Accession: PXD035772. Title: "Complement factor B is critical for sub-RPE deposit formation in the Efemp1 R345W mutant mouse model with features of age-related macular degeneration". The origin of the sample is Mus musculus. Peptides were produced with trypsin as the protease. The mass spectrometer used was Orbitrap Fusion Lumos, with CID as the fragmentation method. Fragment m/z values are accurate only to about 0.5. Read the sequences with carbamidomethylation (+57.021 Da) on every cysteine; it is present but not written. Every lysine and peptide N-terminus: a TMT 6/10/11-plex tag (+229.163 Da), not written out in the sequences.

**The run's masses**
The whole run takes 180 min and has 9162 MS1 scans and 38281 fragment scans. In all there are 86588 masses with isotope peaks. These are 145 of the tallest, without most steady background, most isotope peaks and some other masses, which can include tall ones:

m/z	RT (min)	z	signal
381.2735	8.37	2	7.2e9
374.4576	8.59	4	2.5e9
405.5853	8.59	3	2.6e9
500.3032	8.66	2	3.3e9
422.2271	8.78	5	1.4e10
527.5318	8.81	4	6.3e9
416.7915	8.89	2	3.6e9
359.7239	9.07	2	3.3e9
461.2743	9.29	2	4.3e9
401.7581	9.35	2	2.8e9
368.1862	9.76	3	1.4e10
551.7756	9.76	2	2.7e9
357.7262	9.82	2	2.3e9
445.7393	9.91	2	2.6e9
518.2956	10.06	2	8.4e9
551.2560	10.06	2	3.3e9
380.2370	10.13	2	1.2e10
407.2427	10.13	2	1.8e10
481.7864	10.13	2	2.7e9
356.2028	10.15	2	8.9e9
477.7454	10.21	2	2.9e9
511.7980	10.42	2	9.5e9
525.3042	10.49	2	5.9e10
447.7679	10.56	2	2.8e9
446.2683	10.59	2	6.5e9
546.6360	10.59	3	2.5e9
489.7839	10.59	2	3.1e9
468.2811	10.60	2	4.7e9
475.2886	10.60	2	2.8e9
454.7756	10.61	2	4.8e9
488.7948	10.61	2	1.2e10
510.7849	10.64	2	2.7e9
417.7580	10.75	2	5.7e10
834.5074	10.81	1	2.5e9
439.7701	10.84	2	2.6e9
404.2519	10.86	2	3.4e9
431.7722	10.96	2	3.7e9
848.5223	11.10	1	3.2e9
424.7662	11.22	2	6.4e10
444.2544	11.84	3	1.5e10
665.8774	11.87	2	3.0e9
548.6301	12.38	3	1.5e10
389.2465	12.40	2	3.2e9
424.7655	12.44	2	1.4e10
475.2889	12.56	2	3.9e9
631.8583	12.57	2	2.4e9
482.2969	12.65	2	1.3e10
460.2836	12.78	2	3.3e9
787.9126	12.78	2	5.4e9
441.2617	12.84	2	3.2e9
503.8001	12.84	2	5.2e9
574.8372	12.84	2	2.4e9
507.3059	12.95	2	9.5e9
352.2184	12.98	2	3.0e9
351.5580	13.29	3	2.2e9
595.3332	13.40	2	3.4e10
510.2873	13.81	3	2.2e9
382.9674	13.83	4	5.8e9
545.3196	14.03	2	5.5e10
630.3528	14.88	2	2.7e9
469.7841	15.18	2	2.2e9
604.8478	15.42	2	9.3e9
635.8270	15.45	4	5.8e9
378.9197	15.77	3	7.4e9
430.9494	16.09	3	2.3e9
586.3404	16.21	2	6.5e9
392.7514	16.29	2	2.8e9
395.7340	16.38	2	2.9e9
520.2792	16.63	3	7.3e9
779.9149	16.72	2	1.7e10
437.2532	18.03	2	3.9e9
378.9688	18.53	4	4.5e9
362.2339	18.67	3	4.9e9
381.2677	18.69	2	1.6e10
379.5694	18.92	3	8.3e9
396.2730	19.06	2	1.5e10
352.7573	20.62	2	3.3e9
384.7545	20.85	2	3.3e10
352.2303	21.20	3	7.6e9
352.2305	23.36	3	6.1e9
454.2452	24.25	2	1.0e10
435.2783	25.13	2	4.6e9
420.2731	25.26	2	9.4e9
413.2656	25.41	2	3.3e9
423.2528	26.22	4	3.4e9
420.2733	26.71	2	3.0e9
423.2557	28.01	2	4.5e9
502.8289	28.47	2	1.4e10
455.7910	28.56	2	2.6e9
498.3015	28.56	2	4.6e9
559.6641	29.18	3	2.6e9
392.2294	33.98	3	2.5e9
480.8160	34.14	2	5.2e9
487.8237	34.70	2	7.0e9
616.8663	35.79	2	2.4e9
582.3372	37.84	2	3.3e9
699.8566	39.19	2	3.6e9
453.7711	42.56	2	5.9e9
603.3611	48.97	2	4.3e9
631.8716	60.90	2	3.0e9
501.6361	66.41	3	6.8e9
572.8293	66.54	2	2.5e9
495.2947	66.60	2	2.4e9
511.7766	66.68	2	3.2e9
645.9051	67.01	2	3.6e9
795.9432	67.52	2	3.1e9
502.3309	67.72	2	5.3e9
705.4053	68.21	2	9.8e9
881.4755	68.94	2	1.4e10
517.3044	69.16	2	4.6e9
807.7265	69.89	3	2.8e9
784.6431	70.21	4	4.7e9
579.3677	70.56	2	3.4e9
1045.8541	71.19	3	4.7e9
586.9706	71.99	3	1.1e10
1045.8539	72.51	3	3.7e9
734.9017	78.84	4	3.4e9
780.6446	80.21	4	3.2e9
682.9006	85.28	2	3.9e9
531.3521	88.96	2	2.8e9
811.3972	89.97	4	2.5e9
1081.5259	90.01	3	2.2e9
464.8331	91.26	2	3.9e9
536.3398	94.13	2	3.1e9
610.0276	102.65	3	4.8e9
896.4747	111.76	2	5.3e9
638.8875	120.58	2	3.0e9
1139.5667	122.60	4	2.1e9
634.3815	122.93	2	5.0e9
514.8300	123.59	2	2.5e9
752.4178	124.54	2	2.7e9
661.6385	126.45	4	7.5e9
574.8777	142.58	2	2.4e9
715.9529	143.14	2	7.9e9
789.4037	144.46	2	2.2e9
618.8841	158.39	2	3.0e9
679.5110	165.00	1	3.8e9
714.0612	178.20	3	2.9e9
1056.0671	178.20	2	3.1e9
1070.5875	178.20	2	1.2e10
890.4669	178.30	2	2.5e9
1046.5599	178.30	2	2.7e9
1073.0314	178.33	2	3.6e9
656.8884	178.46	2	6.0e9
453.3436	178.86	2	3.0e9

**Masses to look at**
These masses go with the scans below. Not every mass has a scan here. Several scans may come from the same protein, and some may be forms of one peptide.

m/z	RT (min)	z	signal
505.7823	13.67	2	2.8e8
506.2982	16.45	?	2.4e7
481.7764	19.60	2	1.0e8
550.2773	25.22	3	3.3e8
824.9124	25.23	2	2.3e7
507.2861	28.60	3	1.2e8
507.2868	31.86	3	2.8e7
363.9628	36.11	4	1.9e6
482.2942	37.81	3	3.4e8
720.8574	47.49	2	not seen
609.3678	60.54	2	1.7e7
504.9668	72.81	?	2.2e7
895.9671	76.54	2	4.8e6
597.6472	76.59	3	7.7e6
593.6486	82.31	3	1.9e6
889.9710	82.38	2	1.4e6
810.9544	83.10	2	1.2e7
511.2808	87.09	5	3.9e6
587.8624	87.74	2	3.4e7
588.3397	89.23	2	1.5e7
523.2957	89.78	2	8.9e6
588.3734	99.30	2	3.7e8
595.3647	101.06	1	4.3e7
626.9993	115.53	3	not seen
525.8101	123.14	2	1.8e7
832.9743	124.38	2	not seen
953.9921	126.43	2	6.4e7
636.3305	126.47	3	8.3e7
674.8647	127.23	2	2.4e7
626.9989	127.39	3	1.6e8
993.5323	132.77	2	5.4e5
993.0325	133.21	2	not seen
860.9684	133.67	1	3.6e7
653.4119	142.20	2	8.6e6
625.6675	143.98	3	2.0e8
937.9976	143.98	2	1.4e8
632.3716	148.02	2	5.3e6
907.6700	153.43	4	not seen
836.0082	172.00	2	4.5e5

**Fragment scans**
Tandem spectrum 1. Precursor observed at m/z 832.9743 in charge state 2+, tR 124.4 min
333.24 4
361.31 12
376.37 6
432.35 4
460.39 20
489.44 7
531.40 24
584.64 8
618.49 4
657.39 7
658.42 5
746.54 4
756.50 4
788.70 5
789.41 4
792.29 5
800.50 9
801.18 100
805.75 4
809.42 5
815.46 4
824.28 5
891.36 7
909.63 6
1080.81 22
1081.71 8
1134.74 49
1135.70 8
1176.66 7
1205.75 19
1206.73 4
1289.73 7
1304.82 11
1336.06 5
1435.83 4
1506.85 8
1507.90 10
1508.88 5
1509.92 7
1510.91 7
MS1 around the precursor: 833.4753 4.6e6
First choice: MVAPQYQELK
Conf.: 99%
Could also be: nothing close
From: Pirin (Pir, Q9D711)
Peak assignments: 1134.74 y7, 531.40 b3, 460.39 b2, 1205.75 y8, 361.31 b1, 1304.82 y9, 1135.70 y7 iso1, 1176.66 b8, 489.44 y2, 1289.73 b9, 909.63 y5, 376.37 y1, 824.28 p-H2O²⁺, 432.35 a2, 618.49 y3, 333.24 a1, 746.54 y4, 1206.73 y8 iso1, 756.50 b5

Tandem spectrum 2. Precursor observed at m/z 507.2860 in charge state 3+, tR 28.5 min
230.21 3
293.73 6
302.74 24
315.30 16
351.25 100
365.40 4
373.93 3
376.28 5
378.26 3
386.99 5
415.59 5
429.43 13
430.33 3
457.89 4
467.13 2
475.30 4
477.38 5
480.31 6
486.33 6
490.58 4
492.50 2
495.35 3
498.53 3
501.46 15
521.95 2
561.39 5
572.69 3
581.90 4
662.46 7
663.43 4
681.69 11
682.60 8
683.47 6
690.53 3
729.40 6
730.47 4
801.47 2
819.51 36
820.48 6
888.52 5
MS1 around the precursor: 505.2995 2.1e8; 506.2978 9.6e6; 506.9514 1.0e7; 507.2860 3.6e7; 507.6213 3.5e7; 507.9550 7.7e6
First choice: SLRN(+0.98)EEANK
Conf.: 98%
Could also be: nothing close
From: Aldehyde dehydrogenase, dimeric NADP-preferring (Aldh3a1, P47739)
Peak assignments: 351.25 b4²⁺, 819.51 y5, 501.46 p-H2O³⁺, 480.31 b6²⁺, 820.48 y5 iso1, 561.39 y3, 376.28 y1, 690.53 y4

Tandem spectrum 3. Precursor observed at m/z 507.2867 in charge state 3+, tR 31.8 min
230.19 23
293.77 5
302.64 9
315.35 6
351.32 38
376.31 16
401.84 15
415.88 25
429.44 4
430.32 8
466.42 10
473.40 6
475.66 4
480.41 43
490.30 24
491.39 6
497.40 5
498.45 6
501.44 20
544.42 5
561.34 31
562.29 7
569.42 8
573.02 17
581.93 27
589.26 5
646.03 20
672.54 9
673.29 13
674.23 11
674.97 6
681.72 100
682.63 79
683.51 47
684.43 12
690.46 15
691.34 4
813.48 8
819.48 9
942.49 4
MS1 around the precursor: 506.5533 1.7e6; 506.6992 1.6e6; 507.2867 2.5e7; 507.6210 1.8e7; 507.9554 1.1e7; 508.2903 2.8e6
The same precursor as scan 2, but 3 min later. Shared peaks include that scan's b4²⁺, b6²⁺, y1, y3, y4 and y5.
First choice: SLRN(+0.98)EEANK
Conf.: 99%
Could also be: nothing close
From: Aldehyde dehydrogenase, dimeric NADP-preferring (Aldh3a1, P47739)
Peak assignments: 480.41 b6²⁺, 351.32 b4²⁺, 561.34 y3, 415.88 b5²⁺, 490.30 y2, 501.44 p-H2O³⁺, 573.02 b8²⁺, 376.31 y1, 690.46 y4, 819.48 y5, 569.42 b3-NH3, 813.48 b5-NH3, 430.32 b2, 562.29 y3 iso1, 473.40 y2-NH3, 491.39 y2 iso1, 544.42 y3-NH3, 293.77 b3²⁺, 942.49 b6-NH3, 691.34 y4 iso1

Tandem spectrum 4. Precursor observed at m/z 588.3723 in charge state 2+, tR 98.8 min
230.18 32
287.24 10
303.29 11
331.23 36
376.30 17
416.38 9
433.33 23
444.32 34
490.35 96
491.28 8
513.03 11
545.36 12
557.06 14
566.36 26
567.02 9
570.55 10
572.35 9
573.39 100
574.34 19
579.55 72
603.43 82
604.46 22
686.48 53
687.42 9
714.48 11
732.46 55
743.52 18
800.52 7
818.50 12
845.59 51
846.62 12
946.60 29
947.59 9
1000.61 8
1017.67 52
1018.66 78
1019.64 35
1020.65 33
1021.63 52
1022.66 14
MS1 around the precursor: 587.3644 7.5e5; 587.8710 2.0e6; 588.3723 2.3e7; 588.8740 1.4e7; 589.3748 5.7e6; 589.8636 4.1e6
First choice: TLELGGK
Conf.: 99%
Could also be: nothing close
From: Aldehyde dehydrogenase, dimeric NADP-preferring (Aldh3a1, P47739) (or a close relative)
Peak assignments: 573.39 b3, 490.35 y3, 603.43 y4, 579.55 p-H2O²⁺, 732.46 y5, 686.48 b4, 845.59 y6, 331.23 b1, 444.32 b2, 433.33 y2, 604.46 y4 iso1, 574.34 b3 iso1, 743.52 b5, 376.30 y1, 545.36 a3, 846.62 y6 iso1, 714.48 y5-H2O, 303.29 a1, 416.38 a2, 687.42 b4 iso1, 491.28 y3 iso1, 800.52 b6

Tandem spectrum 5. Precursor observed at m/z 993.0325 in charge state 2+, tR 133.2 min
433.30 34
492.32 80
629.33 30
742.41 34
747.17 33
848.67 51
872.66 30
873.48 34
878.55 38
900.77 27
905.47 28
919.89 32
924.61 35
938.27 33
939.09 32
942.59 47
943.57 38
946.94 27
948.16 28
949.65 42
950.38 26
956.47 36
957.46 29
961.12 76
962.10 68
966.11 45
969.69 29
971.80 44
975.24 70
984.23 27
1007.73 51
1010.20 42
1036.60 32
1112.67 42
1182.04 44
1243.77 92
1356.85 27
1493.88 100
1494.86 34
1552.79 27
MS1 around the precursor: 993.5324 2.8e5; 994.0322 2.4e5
First choice: FDHIMYTGSTAVGK
Conf.: 99%
Could also be: nothing close
From: Aldehyde dehydrogenase, dimeric NADP-preferring (Aldh3a1, P47739)
Peak assignments: 1493.88 y12, 1243.77 y10, 492.32 b2, 848.67 y7, 1112.67 y9, 949.65 y8, 742.41 b4, 873.48 b5, 433.30 y2, 1494.86 y12 iso1, 1036.60 b6, 629.33 b3, 1552.79 b12, 984.23 p-H2O²⁺, 1356.85 y11

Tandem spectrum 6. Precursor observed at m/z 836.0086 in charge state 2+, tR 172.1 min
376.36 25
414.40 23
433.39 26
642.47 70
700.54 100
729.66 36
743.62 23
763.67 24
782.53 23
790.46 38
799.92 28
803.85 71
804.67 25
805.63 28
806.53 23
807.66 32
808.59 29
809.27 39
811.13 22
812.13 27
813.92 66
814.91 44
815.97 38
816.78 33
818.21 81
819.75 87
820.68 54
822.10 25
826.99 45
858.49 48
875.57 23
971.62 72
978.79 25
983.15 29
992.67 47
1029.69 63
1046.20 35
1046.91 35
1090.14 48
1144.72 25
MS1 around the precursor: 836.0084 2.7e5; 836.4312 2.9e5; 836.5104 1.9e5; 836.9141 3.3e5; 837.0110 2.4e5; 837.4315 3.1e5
First choice: ALLDSELPAVGK
Conf.: 99%
Could also be: nothing close
From: Amphiphysin (Amph, A0A668KM31)
Peak assignments: 700.54 y5, 971.62 b7, 642.47 b4, 1029.69 y8, 858.49 b6, 826.99 p-H2O²⁺, 433.39 y2, 1144.72 y9, 376.36 y1, 414.40 b2

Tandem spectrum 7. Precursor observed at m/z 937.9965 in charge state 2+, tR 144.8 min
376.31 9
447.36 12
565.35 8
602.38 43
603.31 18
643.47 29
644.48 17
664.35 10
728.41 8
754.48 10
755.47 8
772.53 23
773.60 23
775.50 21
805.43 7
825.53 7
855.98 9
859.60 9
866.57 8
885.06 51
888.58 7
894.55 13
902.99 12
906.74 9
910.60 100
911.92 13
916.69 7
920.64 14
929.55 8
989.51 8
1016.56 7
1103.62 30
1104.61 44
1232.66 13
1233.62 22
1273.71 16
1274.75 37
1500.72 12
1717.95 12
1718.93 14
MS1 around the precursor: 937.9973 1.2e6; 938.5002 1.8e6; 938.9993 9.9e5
First choice: GLSDWAEDEPVAK
Conf.: 99%
Could also be: nothing close
From: Aldehyde dehydrogenase, dimeric NADP-preferring (Aldh3a1, P47739)
Peak assignments: 602.38 b4, 1103.62 b8, 643.47 y4, 772.53 y5, 603.31 b4 iso1, 1273.71 y9, 1232.66 b9, 447.36 y2, 754.48 y5-H2O, 859.60 b6, 376.31 y1, 1016.56 y7

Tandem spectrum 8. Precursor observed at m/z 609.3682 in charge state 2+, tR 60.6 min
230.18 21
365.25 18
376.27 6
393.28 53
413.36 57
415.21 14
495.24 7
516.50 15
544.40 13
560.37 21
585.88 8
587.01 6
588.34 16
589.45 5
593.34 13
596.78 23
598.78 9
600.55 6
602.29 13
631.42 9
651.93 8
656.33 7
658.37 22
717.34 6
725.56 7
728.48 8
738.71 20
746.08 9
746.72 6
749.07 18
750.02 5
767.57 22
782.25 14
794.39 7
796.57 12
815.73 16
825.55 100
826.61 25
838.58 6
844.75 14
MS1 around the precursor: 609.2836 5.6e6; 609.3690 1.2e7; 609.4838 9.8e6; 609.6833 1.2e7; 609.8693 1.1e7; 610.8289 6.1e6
First choice: YPPSPAK
Conf.: 99%
Could also be: nothing close
From: Aldehyde dehydrogenase, dimeric NADP-preferring (Aldh3a1, P47739)
Peak assignments: 825.55 y6, 413.36 y6²⁺, 393.28 b1, 826.61 y6 iso1, 365.25 a1, 544.40 y3, 631.42 y4, 728.48 y5, 656.33 b4-H2O, 376.27 y1, 600.55 p-H2O²⁺

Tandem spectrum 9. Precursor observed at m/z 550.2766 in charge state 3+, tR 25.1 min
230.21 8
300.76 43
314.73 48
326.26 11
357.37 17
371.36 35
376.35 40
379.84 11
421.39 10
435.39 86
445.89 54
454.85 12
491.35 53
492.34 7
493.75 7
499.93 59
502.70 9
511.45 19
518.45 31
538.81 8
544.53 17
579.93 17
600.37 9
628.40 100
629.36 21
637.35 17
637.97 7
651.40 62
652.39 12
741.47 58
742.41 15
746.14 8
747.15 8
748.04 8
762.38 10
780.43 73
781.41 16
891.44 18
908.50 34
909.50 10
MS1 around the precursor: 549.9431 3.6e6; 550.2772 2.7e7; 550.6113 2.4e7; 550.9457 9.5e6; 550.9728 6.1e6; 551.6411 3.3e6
First choice: TCHIQECDK
Conf.: 99%
Could also be: nothing close
From: Thrombospondin-1 (Thbs1, P35441)
Peak assignments: 628.40 b3, 435.39 b5²⁺, 780.43 y4, 651.40 y3, 499.93 b6²⁺, 741.47 b4, 491.35 y2 or b2, 314.73 b3²⁺, 376.35 y1, 371.36 b4²⁺, 908.50 y5, 629.36 b3 iso1, 511.45 y6²⁺, 891.44 y5-NH3, 579.93 y7²⁺ or b7²⁺, 637.35 b8²⁺, 544.53 p-H2O³⁺, 781.41 y4 iso1, 742.41 b4 iso1, 652.39 y3 iso1, 454.85 y5²⁺, 326.26 y3²⁺, 909.50 y5 iso1, 762.38 y4-H2O, 600.37 a3

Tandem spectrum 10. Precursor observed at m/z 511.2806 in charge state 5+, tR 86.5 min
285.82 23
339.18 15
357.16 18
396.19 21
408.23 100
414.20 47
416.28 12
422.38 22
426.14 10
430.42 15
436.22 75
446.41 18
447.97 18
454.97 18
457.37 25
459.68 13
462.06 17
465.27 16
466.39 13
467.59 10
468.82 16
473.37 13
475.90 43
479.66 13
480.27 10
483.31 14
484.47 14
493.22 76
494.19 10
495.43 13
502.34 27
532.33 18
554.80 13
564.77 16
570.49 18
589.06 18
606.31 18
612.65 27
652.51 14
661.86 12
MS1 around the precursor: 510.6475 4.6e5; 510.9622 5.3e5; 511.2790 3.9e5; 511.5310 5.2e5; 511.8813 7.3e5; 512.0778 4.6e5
First choice: QTFTHNPLLQHDPSHPPK
Conf.: 90%
Could also be: nothing close
From: Mitochondrial inner membrane protein OXA1L (Oxa1l, Q8BGA9)
Peak assignments: 606.31 b3, 570.49 y3 or y13³⁺, 473.37 y2

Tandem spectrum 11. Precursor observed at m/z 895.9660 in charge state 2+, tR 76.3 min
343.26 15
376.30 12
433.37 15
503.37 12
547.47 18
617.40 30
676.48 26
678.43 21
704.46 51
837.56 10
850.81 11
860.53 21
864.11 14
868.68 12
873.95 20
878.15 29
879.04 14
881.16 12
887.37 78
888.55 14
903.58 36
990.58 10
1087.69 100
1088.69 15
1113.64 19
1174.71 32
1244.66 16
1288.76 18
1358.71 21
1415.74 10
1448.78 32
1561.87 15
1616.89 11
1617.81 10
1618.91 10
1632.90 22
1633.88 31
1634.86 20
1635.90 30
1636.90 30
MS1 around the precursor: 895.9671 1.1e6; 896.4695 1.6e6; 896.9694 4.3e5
First choice: LCNSPSPQMNGK
Conf.: 99%
Could also be: nothing close
From: Thrombospondin-1 (Thbs1, P35441)
Peak assignments: 1087.69 y8, 887.37 p-H2O²⁺, 704.46 b4, 903.58 y6, 1174.71 y9, 1448.78 y11, 617.40 b3, 676.48 a4, 678.43 y4, 1358.71 b10, 860.53 a6, 1113.64 b8, 1288.76 y10, 547.47 y3, 1244.66 b9, 1088.69 y8 iso1, 433.37 y2, 343.26 b1, 888.55 b6, 503.37 b2, 376.30 y1, 990.58 y7, 1415.74 b11

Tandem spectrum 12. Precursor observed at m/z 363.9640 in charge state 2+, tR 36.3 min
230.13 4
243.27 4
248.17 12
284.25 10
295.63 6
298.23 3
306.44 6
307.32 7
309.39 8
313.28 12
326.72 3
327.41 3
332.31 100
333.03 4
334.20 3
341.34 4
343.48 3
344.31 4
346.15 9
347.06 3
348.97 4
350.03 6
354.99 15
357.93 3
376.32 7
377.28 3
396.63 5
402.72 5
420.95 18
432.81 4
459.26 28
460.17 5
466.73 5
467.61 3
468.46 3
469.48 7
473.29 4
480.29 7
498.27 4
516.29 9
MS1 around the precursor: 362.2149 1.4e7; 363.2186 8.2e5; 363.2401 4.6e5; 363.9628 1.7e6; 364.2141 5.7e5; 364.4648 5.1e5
First choice: no confident match

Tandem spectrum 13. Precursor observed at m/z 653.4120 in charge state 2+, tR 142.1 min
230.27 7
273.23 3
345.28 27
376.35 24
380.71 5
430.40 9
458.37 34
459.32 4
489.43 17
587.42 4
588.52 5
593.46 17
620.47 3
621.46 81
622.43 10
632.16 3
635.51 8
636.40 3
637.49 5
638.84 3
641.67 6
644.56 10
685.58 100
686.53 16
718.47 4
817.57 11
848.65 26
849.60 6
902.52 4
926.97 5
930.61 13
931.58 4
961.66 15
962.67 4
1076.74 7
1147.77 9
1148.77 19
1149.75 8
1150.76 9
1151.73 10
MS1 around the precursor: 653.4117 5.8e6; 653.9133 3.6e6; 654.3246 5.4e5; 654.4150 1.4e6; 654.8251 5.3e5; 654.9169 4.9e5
First choice: DLYPVIK
Conf.: 99%
Could also be: nothing close
From: Aldehyde dehydrogenase, dimeric NADP-preferring (Aldh3a1, P47739)
Peak assignments: 685.58 y4, 621.46 b3, 458.37 b2, 345.28 b1, 848.65 y5, 376.35 y1, 593.46 a3, 489.43 y2, 686.53 y4 iso1, 961.66 y6, 930.61 b6, 817.57 b5, 644.56 p-H2O²⁺, 622.43 b3 iso1, 430.40 a2, 849.60 y5 iso1, 588.52 y3, 459.32 b2 iso1, 931.58 b6 iso1, 718.47 b4, 962.67 y6 iso1

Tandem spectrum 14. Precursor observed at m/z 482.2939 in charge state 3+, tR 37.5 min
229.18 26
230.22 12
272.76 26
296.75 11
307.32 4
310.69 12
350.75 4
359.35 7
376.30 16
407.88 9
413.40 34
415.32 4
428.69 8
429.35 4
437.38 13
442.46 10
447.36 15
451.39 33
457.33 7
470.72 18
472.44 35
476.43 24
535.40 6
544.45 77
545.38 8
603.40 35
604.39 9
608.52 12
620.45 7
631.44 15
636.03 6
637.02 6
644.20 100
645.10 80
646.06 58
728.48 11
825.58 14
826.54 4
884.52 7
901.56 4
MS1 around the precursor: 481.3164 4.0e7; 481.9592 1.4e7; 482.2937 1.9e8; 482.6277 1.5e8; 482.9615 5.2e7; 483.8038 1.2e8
Compared with scan 8, the neutral mass is about 227.14 Da heavier. Shared peaks include that scan's y1, y3, y4, y5, y6 and y6²⁺. Shifted by that mass: that scan's b1 to 620.45 (b3 here).
First choice: ARYPPSPAK
Conf.: 99%
Could also be: nothing close
From: Aldehyde dehydrogenase, dimeric NADP-preferring (Aldh3a1, P47739)
Peak assignments: 544.45 y3, 603.40 b3-NH3, 413.40 y6²⁺, 451.39 b6²⁺, 229.18 b2²⁺, 272.76 y3²⁺, 476.43 p-H2O³⁺, 376.30 y1, 447.36 y2, 631.44 y4, 825.58 y6, 310.69 b3²⁺, 728.48 y5, 442.46 b6-H2O²⁺, 407.88 b5²⁺, 604.39 b3-NH3 iso1, 545.38 y3 iso1, 884.52 b6-NH3, 457.33 b2, 620.45 b3, 535.40 b8²⁺, 901.56 b6, 826.54 y6 iso1, 307.32 y4-H2O²⁺

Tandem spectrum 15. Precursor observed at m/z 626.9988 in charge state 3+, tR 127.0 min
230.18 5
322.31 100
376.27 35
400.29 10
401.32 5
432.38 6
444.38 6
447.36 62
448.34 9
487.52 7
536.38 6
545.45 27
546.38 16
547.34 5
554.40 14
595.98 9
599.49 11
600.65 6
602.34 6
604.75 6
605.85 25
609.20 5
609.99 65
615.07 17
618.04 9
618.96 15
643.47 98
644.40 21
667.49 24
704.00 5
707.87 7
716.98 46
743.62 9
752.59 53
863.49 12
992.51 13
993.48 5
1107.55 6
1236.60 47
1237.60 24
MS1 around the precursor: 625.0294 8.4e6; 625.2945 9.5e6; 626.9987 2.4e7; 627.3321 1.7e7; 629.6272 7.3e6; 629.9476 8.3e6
Relative to scan 7, the neutral mass is about 4.00 Da heavier. The peaks in common include scan 7's b4, y1, y2 and y4. Moved by the same mass: that scan's b6 to 863.49, b8 to 1107.55, b9 to 1236.60.
First choice: GLSDW(+3.99)AEDEPVAK
Conf.: 85%
Could also be: another sequence or form, probability 15%
From: Aldehyde dehydrogenase, dimeric NADP-preferring (Aldh3a1, P47739)
Peak assignments: 322.31 y4²⁺, 643.47 y4, 609.99 b9-H2O²⁺, 447.36 y2, 752.59 b12²⁺, 1236.60 b9, 716.98 b11²⁺, 376.27 y1, 545.45 b8-H2O²⁺, 667.49 b10²⁺, 1237.60 b9 iso1, 644.40 y4 iso1, 546.38 y3, 618.96 b9²⁺, 554.40 b8²⁺, 992.51 b7, 863.49 b6, 400.29 b2, 743.62 b12-H2O²⁺, 448.34 y2 iso1, 707.87 b11-H2O²⁺, 1107.55 b8, 432.38 b6²⁺, 444.38 y6²⁺, 602.34 b4, 547.34 y3 iso1, 993.48 b7 iso1

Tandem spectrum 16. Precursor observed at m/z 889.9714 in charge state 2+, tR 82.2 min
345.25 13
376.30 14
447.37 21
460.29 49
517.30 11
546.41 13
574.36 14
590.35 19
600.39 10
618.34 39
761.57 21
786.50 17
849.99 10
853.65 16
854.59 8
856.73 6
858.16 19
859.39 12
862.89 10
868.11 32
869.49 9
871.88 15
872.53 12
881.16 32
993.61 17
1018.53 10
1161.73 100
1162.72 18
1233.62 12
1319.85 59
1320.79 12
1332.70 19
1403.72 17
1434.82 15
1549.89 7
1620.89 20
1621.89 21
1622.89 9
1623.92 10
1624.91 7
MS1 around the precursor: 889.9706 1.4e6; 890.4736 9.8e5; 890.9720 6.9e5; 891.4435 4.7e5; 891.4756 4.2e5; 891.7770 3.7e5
First choice: DDGTPATMSQVAK
Conf.: 99%
Could also be: nothing close
From: Cytochrome c1, heme protein, mitochondrial (Cyc1, Q9D0M3)
Peak assignments: 1161.73 y9, 1319.85 y11, 460.29 b2, 618.34 b4, 881.16 p-H2O²⁺, 447.37 y2, 761.57 y5, 1332.70 b11, 590.35 a4, 1162.72 y9 iso1, 993.61 y7, 1403.72 b12, 786.50 b6, 1434.82 y12, 376.30 y1, 546.41 y3, 345.25 b1, 1233.62 b10, 1320.79 y11 iso1, 517.30 b3, 1018.53 b8, 600.39 b4-H2O, 869.49 b7-H2O

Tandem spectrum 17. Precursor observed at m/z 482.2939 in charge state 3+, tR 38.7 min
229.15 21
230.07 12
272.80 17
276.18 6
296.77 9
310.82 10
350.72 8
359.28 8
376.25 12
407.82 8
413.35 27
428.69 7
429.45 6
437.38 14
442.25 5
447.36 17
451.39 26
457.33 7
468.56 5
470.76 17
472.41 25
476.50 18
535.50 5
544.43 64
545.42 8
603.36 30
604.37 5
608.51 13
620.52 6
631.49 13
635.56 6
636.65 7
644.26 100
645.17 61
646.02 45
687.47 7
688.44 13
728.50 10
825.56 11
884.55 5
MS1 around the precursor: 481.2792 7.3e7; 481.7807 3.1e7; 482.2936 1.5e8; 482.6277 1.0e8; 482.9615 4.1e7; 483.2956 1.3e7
The same precursor as scan 14. Shared peaks include that scan's y1, y2, y3, y3²⁺, y4, y5, y6 and y6²⁺.
First choice: ARYPPSPAK
Conf.: 99%
Could also be: nothing close
From: Aldehyde dehydrogenase, dimeric NADP-preferring (Aldh3a1, P47739)
Peak assignments: 544.43 y3, 603.36 b3-NH3, 413.35 y6²⁺, 451.39 b6²⁺, 229.15 b2²⁺, 476.50 p-H2O³⁺, 272.80 y3²⁺, 447.36 y2, 631.49 y4, 376.25 y1, 825.56 y6, 310.82 b3²⁺, 728.50 y5, 407.82 b5²⁺, 545.42 y3 iso1, 457.33 b2, 620.52 b3, 604.37 b3-NH3 iso1, 884.55 b6-NH3, 535.50 b8²⁺

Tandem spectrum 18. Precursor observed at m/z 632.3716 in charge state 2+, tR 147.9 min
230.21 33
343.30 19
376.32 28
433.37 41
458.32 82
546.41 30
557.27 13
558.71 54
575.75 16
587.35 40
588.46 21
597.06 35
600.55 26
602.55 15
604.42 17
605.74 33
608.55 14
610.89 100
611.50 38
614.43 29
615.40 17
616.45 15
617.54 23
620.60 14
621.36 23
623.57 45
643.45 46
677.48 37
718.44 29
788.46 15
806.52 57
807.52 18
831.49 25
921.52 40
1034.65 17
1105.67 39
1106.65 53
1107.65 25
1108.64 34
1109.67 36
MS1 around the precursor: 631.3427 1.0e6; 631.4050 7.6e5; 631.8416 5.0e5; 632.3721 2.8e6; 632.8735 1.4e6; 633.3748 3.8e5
First choice: LDEMLGK
Conf.: 99%
Could also be: nothing close
From: Small integral membrane protein 12 (Smim12, Q78RX3)
Peak assignments: 458.32 b2, 806.52 y5, 623.57 p-H2O²⁺, 433.37 y2, 921.52 y6, 587.35 b3, 677.48 y4, 546.41 y3, 718.44 b4, 376.32 y1, 831.49 b5, 343.30 b1, 807.52 y5 iso1, 788.46 y5-H2O

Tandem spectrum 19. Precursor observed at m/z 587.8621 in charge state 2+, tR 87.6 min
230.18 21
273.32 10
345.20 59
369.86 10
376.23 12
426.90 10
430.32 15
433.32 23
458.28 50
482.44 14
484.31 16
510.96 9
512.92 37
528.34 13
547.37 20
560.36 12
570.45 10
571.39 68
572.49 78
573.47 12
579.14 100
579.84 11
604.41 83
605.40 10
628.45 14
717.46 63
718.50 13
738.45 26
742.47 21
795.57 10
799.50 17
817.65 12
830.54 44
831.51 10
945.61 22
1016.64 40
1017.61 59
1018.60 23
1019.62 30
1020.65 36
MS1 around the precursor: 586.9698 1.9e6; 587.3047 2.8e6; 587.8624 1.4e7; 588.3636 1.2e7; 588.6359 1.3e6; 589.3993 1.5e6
First choice: DLLGNGK
Conf.: 99%
Could also be: nothing close
From: Glucose 1,6-bisphosphate synthase (Pgm2l1, Q8CAA7)
Peak assignments: 579.14 p-H2O²⁺, 604.41 y4, 571.39 b3, 717.46 y5, 345.20 b1, 458.28 b2, 830.54 y6, 433.32 y2, 742.47 b5, 547.37 y3, 799.50 b6, 430.32 a2, 628.45 b4, 718.50 y5 iso1, 376.23 y1, 831.51 y6 iso1, 605.40 y4 iso1

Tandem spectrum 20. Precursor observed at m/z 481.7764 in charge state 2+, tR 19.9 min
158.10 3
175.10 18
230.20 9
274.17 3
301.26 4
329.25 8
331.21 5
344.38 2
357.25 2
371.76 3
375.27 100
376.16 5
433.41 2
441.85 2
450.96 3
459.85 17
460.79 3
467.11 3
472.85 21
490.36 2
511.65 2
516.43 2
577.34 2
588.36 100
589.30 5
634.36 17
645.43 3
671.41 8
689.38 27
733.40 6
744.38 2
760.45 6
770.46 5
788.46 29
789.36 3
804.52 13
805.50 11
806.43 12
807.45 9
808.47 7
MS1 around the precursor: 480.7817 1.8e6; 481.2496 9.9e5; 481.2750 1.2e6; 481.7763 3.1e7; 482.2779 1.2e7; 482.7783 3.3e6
First choice: VGSDTVR
Conf.: 99%
Could also be: nothing close
From: Lysyl oxidase homolog 1 (Loxl1, P97873)
Peak assignments: 588.36 b4, 375.27 y3, 788.46 b6, 689.38 b5, 472.85 p-H2O²⁺, 175.10 y1, 634.36 y6, 329.25 b1, 671.41 b5-H2O, 760.45 a6, 589.30 b4 iso1, 770.46 b6-H2O, 376.16 y3 iso1, 301.26 a1, 158.10 y1-NH3, 274.17 y2, 789.36 b6 iso1, 577.34 y5, 357.25 y3-H2O, 490.36 y4

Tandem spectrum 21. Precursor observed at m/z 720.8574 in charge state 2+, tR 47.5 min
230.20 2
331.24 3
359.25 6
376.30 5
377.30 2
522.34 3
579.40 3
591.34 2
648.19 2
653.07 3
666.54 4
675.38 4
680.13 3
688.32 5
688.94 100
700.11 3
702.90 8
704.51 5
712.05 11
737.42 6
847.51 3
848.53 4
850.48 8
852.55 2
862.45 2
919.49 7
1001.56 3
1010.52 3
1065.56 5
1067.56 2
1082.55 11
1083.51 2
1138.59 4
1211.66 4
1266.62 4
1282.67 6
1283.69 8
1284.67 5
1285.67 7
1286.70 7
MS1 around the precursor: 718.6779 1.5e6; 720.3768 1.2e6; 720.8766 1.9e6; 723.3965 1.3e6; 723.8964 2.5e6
First choice: EYGSAICGAQR
Conf.: 99%
Could also be: nothing close
From: Latent-transforming growth factor beta-binding protein 4 (Ltbp4, Q8K4G1)
Peak assignments: 1082.55 y10, 712.05 p-H2O²⁺, 850.48 b6, 919.49 y9, 737.42 b5, 359.25 b1, 1065.56 y10-NH3, 704.51 y6, 1266.62 b10, 1138.59 b9, 522.34 b2, 1010.52 b7, 331.24 a1, 579.40 b3, 1083.51 y10 iso1, 591.34 y5, 862.45 y8, 1067.56 b8

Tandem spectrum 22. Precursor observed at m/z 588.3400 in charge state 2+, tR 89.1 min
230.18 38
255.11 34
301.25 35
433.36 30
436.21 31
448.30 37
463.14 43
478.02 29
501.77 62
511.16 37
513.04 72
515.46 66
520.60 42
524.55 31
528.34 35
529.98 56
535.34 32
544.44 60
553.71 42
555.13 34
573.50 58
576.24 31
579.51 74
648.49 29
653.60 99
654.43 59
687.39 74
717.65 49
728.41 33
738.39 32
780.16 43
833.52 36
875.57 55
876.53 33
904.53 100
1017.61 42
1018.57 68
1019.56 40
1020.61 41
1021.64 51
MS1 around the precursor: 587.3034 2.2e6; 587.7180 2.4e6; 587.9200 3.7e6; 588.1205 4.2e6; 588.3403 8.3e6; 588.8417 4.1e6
First choice: AFSIQGAPR
Conf.: 99%
Could also be: nothing close
From: a variant or close relative of Amphiphysin (Amph, A0A668KM31)
Peak assignments: 904.53 b7, 579.51 p-H2O²⁺, 875.57 y8, 448.30 b2, 833.52 b6, 528.34 y5, 301.25 b1, 876.53 y8 iso1, 728.41 y7, 535.34 b3, 648.49 b4

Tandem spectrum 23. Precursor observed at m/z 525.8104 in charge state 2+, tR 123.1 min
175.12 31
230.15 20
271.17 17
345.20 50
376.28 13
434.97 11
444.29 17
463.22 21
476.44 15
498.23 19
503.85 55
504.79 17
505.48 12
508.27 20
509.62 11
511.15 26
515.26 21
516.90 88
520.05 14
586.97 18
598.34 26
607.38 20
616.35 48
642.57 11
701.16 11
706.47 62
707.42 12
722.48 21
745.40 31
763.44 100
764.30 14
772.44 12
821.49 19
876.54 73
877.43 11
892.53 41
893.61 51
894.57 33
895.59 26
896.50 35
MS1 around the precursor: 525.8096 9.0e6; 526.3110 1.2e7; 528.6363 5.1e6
First choice: DVATFLR
Conf.: 99%
Could also be: nothing close
From: Cytochrome c1, heme protein, mitochondrial (Cyc1, Q9D0M3) (or a close relative)
Peak assignments: 763.44 b5, 516.90 p-H2O²⁺, 876.54 b6, 706.47 y6, 345.20 b1, 616.35 b4, 745.40 b5-H2O, 175.12 y1, 598.34 b4-H2O, 515.26 b3, 607.38 y5, 271.17 y2-NH3, 444.29 b2, 764.30 b5 iso1, 707.42 y6 iso1, 877.43 b6 iso1

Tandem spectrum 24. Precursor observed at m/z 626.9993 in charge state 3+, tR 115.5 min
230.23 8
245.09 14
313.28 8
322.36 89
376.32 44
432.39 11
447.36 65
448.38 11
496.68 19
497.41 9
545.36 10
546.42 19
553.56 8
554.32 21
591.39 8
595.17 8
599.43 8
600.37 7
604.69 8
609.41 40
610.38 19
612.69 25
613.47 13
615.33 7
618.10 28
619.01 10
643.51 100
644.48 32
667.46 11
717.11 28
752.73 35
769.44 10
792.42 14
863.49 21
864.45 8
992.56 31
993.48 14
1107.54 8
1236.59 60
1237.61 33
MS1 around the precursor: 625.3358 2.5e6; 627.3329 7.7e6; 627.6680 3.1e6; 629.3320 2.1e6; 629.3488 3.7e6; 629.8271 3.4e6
Same precursor as scan 15, but 12 min earlier. Recurring here: scan 15's b10²⁺, b11²⁺, b12²⁺, y1, y2, y3, y4 and y4²⁺.
First choice: GLSDW(+3.99)AEDEPVAK
Conf.: 85%
Could also be: another sequence or form, probability 15%
From: Aldehyde dehydrogenase, dimeric NADP-preferring (Aldh3a1, P47739)
Peak assignments: 643.51 y4, 322.36 y4²⁺, 447.36 y2, 1236.59 b9, 376.32 y1, 752.73 b12²⁺, 1237.61 b9 iso1, 644.48 y4 iso1, 992.56 b7, 717.11 b11²⁺, 863.49 b6, 554.32 b8²⁺, 546.42 y3, 496.68 b7²⁺, 792.42 b5, 993.48 b7 iso1, 448.38 y2 iso1, 667.46 b10²⁺, 432.39 b6²⁺, 545.36 b8-H2O²⁺, 864.45 b6 iso1, 1107.54 b8

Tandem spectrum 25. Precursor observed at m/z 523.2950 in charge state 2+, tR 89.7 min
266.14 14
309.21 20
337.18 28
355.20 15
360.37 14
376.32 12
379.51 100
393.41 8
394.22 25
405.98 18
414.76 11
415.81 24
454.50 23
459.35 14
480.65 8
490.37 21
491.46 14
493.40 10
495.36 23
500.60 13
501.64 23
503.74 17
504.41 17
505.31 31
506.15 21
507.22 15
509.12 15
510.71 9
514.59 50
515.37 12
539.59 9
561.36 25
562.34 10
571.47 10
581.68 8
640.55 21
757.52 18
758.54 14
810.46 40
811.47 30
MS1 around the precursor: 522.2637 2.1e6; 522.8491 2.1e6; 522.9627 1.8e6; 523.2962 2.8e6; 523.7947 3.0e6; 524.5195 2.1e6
First choice: unassigned

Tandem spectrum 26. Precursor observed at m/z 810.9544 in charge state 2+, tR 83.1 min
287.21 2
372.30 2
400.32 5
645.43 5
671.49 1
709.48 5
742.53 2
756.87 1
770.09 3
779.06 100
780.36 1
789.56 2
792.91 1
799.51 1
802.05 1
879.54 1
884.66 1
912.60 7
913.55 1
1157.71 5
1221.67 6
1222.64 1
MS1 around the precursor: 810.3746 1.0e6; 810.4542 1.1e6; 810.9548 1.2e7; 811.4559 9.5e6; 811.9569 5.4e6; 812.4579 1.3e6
First choice: unassigned

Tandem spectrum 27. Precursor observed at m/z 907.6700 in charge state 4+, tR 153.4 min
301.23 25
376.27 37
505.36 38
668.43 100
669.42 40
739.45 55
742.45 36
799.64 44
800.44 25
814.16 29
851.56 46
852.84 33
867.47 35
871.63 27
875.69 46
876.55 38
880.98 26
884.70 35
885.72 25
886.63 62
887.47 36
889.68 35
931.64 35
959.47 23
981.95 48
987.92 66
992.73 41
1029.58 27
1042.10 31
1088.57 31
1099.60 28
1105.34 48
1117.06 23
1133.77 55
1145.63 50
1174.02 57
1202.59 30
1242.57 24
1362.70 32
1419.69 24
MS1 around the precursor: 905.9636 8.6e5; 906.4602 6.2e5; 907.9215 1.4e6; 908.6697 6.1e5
First choice: APGSSLGCGEGCGPQGCPVCLAEETQAYEK
Conf.: 90%
Could also be: nothing close
From: Mucin-2 (Fcgbp, E9Q9C6)
Peak assignments: 668.43 y3, 739.45 y4, 1133.77 y18²⁺, 1145.63 b10, 1105.34 y17²⁺, 851.56 b16²⁺, 992.73 y15²⁺, 669.42 y3 iso1, 505.36 y2, 376.27 y1, 742.45 b6, 867.47 y5, 931.64 b17²⁺, 1362.70 b12, 1202.59 b11, 814.16 b15-H2O²⁺, 1029.58 b19²⁺, 301.23 b1, 1419.69 b13, 959.47 b8

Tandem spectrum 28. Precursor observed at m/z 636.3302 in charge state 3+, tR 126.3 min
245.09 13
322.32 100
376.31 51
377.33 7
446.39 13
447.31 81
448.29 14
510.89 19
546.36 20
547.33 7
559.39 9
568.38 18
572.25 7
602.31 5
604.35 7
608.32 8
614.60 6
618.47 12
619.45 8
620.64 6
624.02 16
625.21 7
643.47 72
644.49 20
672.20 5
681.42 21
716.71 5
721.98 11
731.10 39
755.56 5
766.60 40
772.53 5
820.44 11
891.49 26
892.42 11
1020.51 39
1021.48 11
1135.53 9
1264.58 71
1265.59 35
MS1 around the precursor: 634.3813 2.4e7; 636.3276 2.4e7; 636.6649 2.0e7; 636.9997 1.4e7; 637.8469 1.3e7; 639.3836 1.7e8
Compared with scan 7, this peptide measures about 31.99 Da heavier. The peaks in common include scan 7's b4, y1, y2, y4 and y5. Moved by the same mass: that scan's b6 to 891.49, b8 to 1135.53, b9 to 1264.58.
First choice: GLSDW(+31.99)AEDEPVAK
Conf.: 90%
Could also be: nothing close
From: Aldehyde dehydrogenase, dimeric NADP-preferring (Aldh3a1, P47739)
Peak assignments: 322.32 y4²⁺, 447.31 y2, 643.47 y4, 1264.58 b9, 376.31 y1, 766.60 b12²⁺, 1020.51 b7, 731.10 b11²⁺, 1265.59 b9 iso1, 891.49 b6, 681.42 b10²⁺, 644.49 y4 iso1, 546.36 y3, 510.89 b7²⁺, 568.38 b8²⁺, 624.02 b9-H2O²⁺, 448.29 y2 iso1, 446.39 b6²⁺, 820.44 b5, 892.42 b6 iso1, 1021.48 b7 iso1, 721.98 b11-H2O²⁺, 559.39 b8-H2O²⁺, 1135.53 b8, 547.33 y3 iso1, 377.33 y1 iso1, 602.31 b4, 772.53 y5, 755.56 y5-NH3, 672.20 b10-H2O²⁺

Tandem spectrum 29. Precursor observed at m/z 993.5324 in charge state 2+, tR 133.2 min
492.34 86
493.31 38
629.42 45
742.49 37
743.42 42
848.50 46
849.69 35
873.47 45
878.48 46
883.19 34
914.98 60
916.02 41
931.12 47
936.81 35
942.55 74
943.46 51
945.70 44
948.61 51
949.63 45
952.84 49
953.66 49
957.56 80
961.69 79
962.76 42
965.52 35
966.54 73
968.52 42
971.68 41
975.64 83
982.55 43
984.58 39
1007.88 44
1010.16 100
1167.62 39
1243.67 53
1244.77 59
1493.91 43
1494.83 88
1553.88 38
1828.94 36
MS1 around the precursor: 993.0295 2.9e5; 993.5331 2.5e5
First choice: FDHIMYTGSTAVGK at M+1
Conf.: 90%
Could also be: nothing close
From: Aldehyde dehydrogenase, dimeric NADP-preferring (Aldh3a1, P47739)
Peak assignments: 492.34 b2, 1243.67 y10, 848.50 y7, 873.47 b5, 629.42 b3, 949.63 y8, 1493.91 y12, 493.31 b2 iso1, 742.49 b4

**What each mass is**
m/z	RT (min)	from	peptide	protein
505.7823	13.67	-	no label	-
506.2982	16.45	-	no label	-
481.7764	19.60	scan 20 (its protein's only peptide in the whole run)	VGSDTVR	Loxl1 (rests on one peptide)
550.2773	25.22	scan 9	TCHIQECDK	Thbs1
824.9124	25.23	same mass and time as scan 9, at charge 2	TCHIQECDK	Thbs1
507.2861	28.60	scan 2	SLRN(+0.98)EEANK	Aldh3a1
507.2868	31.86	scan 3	SLRN(+0.98)EEANK	Aldh3a1
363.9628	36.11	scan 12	no label	-
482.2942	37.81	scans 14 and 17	ARYPPSPAK	Aldh3a1
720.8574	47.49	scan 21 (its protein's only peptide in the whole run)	EYGSAICGAQR	Ltbp4 (rests on one peptide)
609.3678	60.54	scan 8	YPPSPAK	Aldh3a1
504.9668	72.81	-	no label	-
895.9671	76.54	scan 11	LCNSPSPQMNGK	Thbs1
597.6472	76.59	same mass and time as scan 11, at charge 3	LCNSPSPQMNGK	Thbs1
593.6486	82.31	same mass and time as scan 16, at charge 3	DDGTPATMSQVAK	Cyc1
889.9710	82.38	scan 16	DDGTPATMSQVAK	Cyc1
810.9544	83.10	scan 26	no label	-
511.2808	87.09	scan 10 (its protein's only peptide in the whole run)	QTFTHNPLLQHDPSHPPK	Oxa1l (rests on one peptide)
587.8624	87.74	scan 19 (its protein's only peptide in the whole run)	DLLGNGK	Pgm2l1 (rests on one peptide)
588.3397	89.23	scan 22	AFSIQGAPR	a variant or close relative of Amph
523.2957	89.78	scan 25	no label	-
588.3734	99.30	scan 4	TLELGGK	Aldh3a1 (or a close relative)
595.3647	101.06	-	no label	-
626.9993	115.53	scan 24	GLSDW(+3.99)AEDEPVAK	Aldh3a1
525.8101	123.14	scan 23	DVATFLR	Cyc1 (or a close relative)
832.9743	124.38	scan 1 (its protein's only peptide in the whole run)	MVAPQYQELK	Pir (rests on one peptide)
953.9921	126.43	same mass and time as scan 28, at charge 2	GLSDW(+31.99)AEDEPVAK	Aldh3a1
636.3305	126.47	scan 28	GLSDW(+31.99)AEDEPVAK	Aldh3a1
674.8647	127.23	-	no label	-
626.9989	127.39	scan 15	GLSDW(+3.99)AEDEPVAK	Aldh3a1
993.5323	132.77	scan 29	FDHIMYTGSTAVGK at M+1	Aldh3a1
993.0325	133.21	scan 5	FDHIMYTGSTAVGK	Aldh3a1
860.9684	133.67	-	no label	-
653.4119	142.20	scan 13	DLYPVIK	Aldh3a1
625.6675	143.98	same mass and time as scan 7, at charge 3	GLSDWAEDEPVAK	Aldh3a1
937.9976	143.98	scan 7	GLSDWAEDEPVAK	Aldh3a1
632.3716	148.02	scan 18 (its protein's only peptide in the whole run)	LDEMLGK	Smim12 (rests on one peptide)
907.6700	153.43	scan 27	APGSSLGCGEGCGPQGCPVCLAEETQAYEK	Fcgbp
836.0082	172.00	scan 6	ALLDSELPAVGK	Amph

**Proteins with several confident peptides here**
- Scans 2, 3, 4, 5, 7, 8, 13, 14, 15, 17, 24, 28 and 29: 7 peptides of Aldehyde dehydrogenase, dimeric NADP-preferring (Aldh3a1, P47739). These scans cover residues 77-89, 161-167, 181-194, 208-214 and 432-449 of its 453 residues. 1 of the peptides could also come from a close relative.
- Scans 6 and 22: 2 peptides of Amphiphysin (Amph, A0A668KM31) or of its close relatives.
- Scans 9 and 11: 2 peptides of Thrombospondin-1 (Thbs1, P35441). These scans cover residues 422-430 and 461-472 of its 1170 residues.
- Scans 16 and 23: 2 peptides of Cytochrome c1, heme protein, mitochondrial (Cyc1, Q9D0M3). These scans cover residues 256-275 of its 325 residues. 1 of the peptides could also come from a close relative.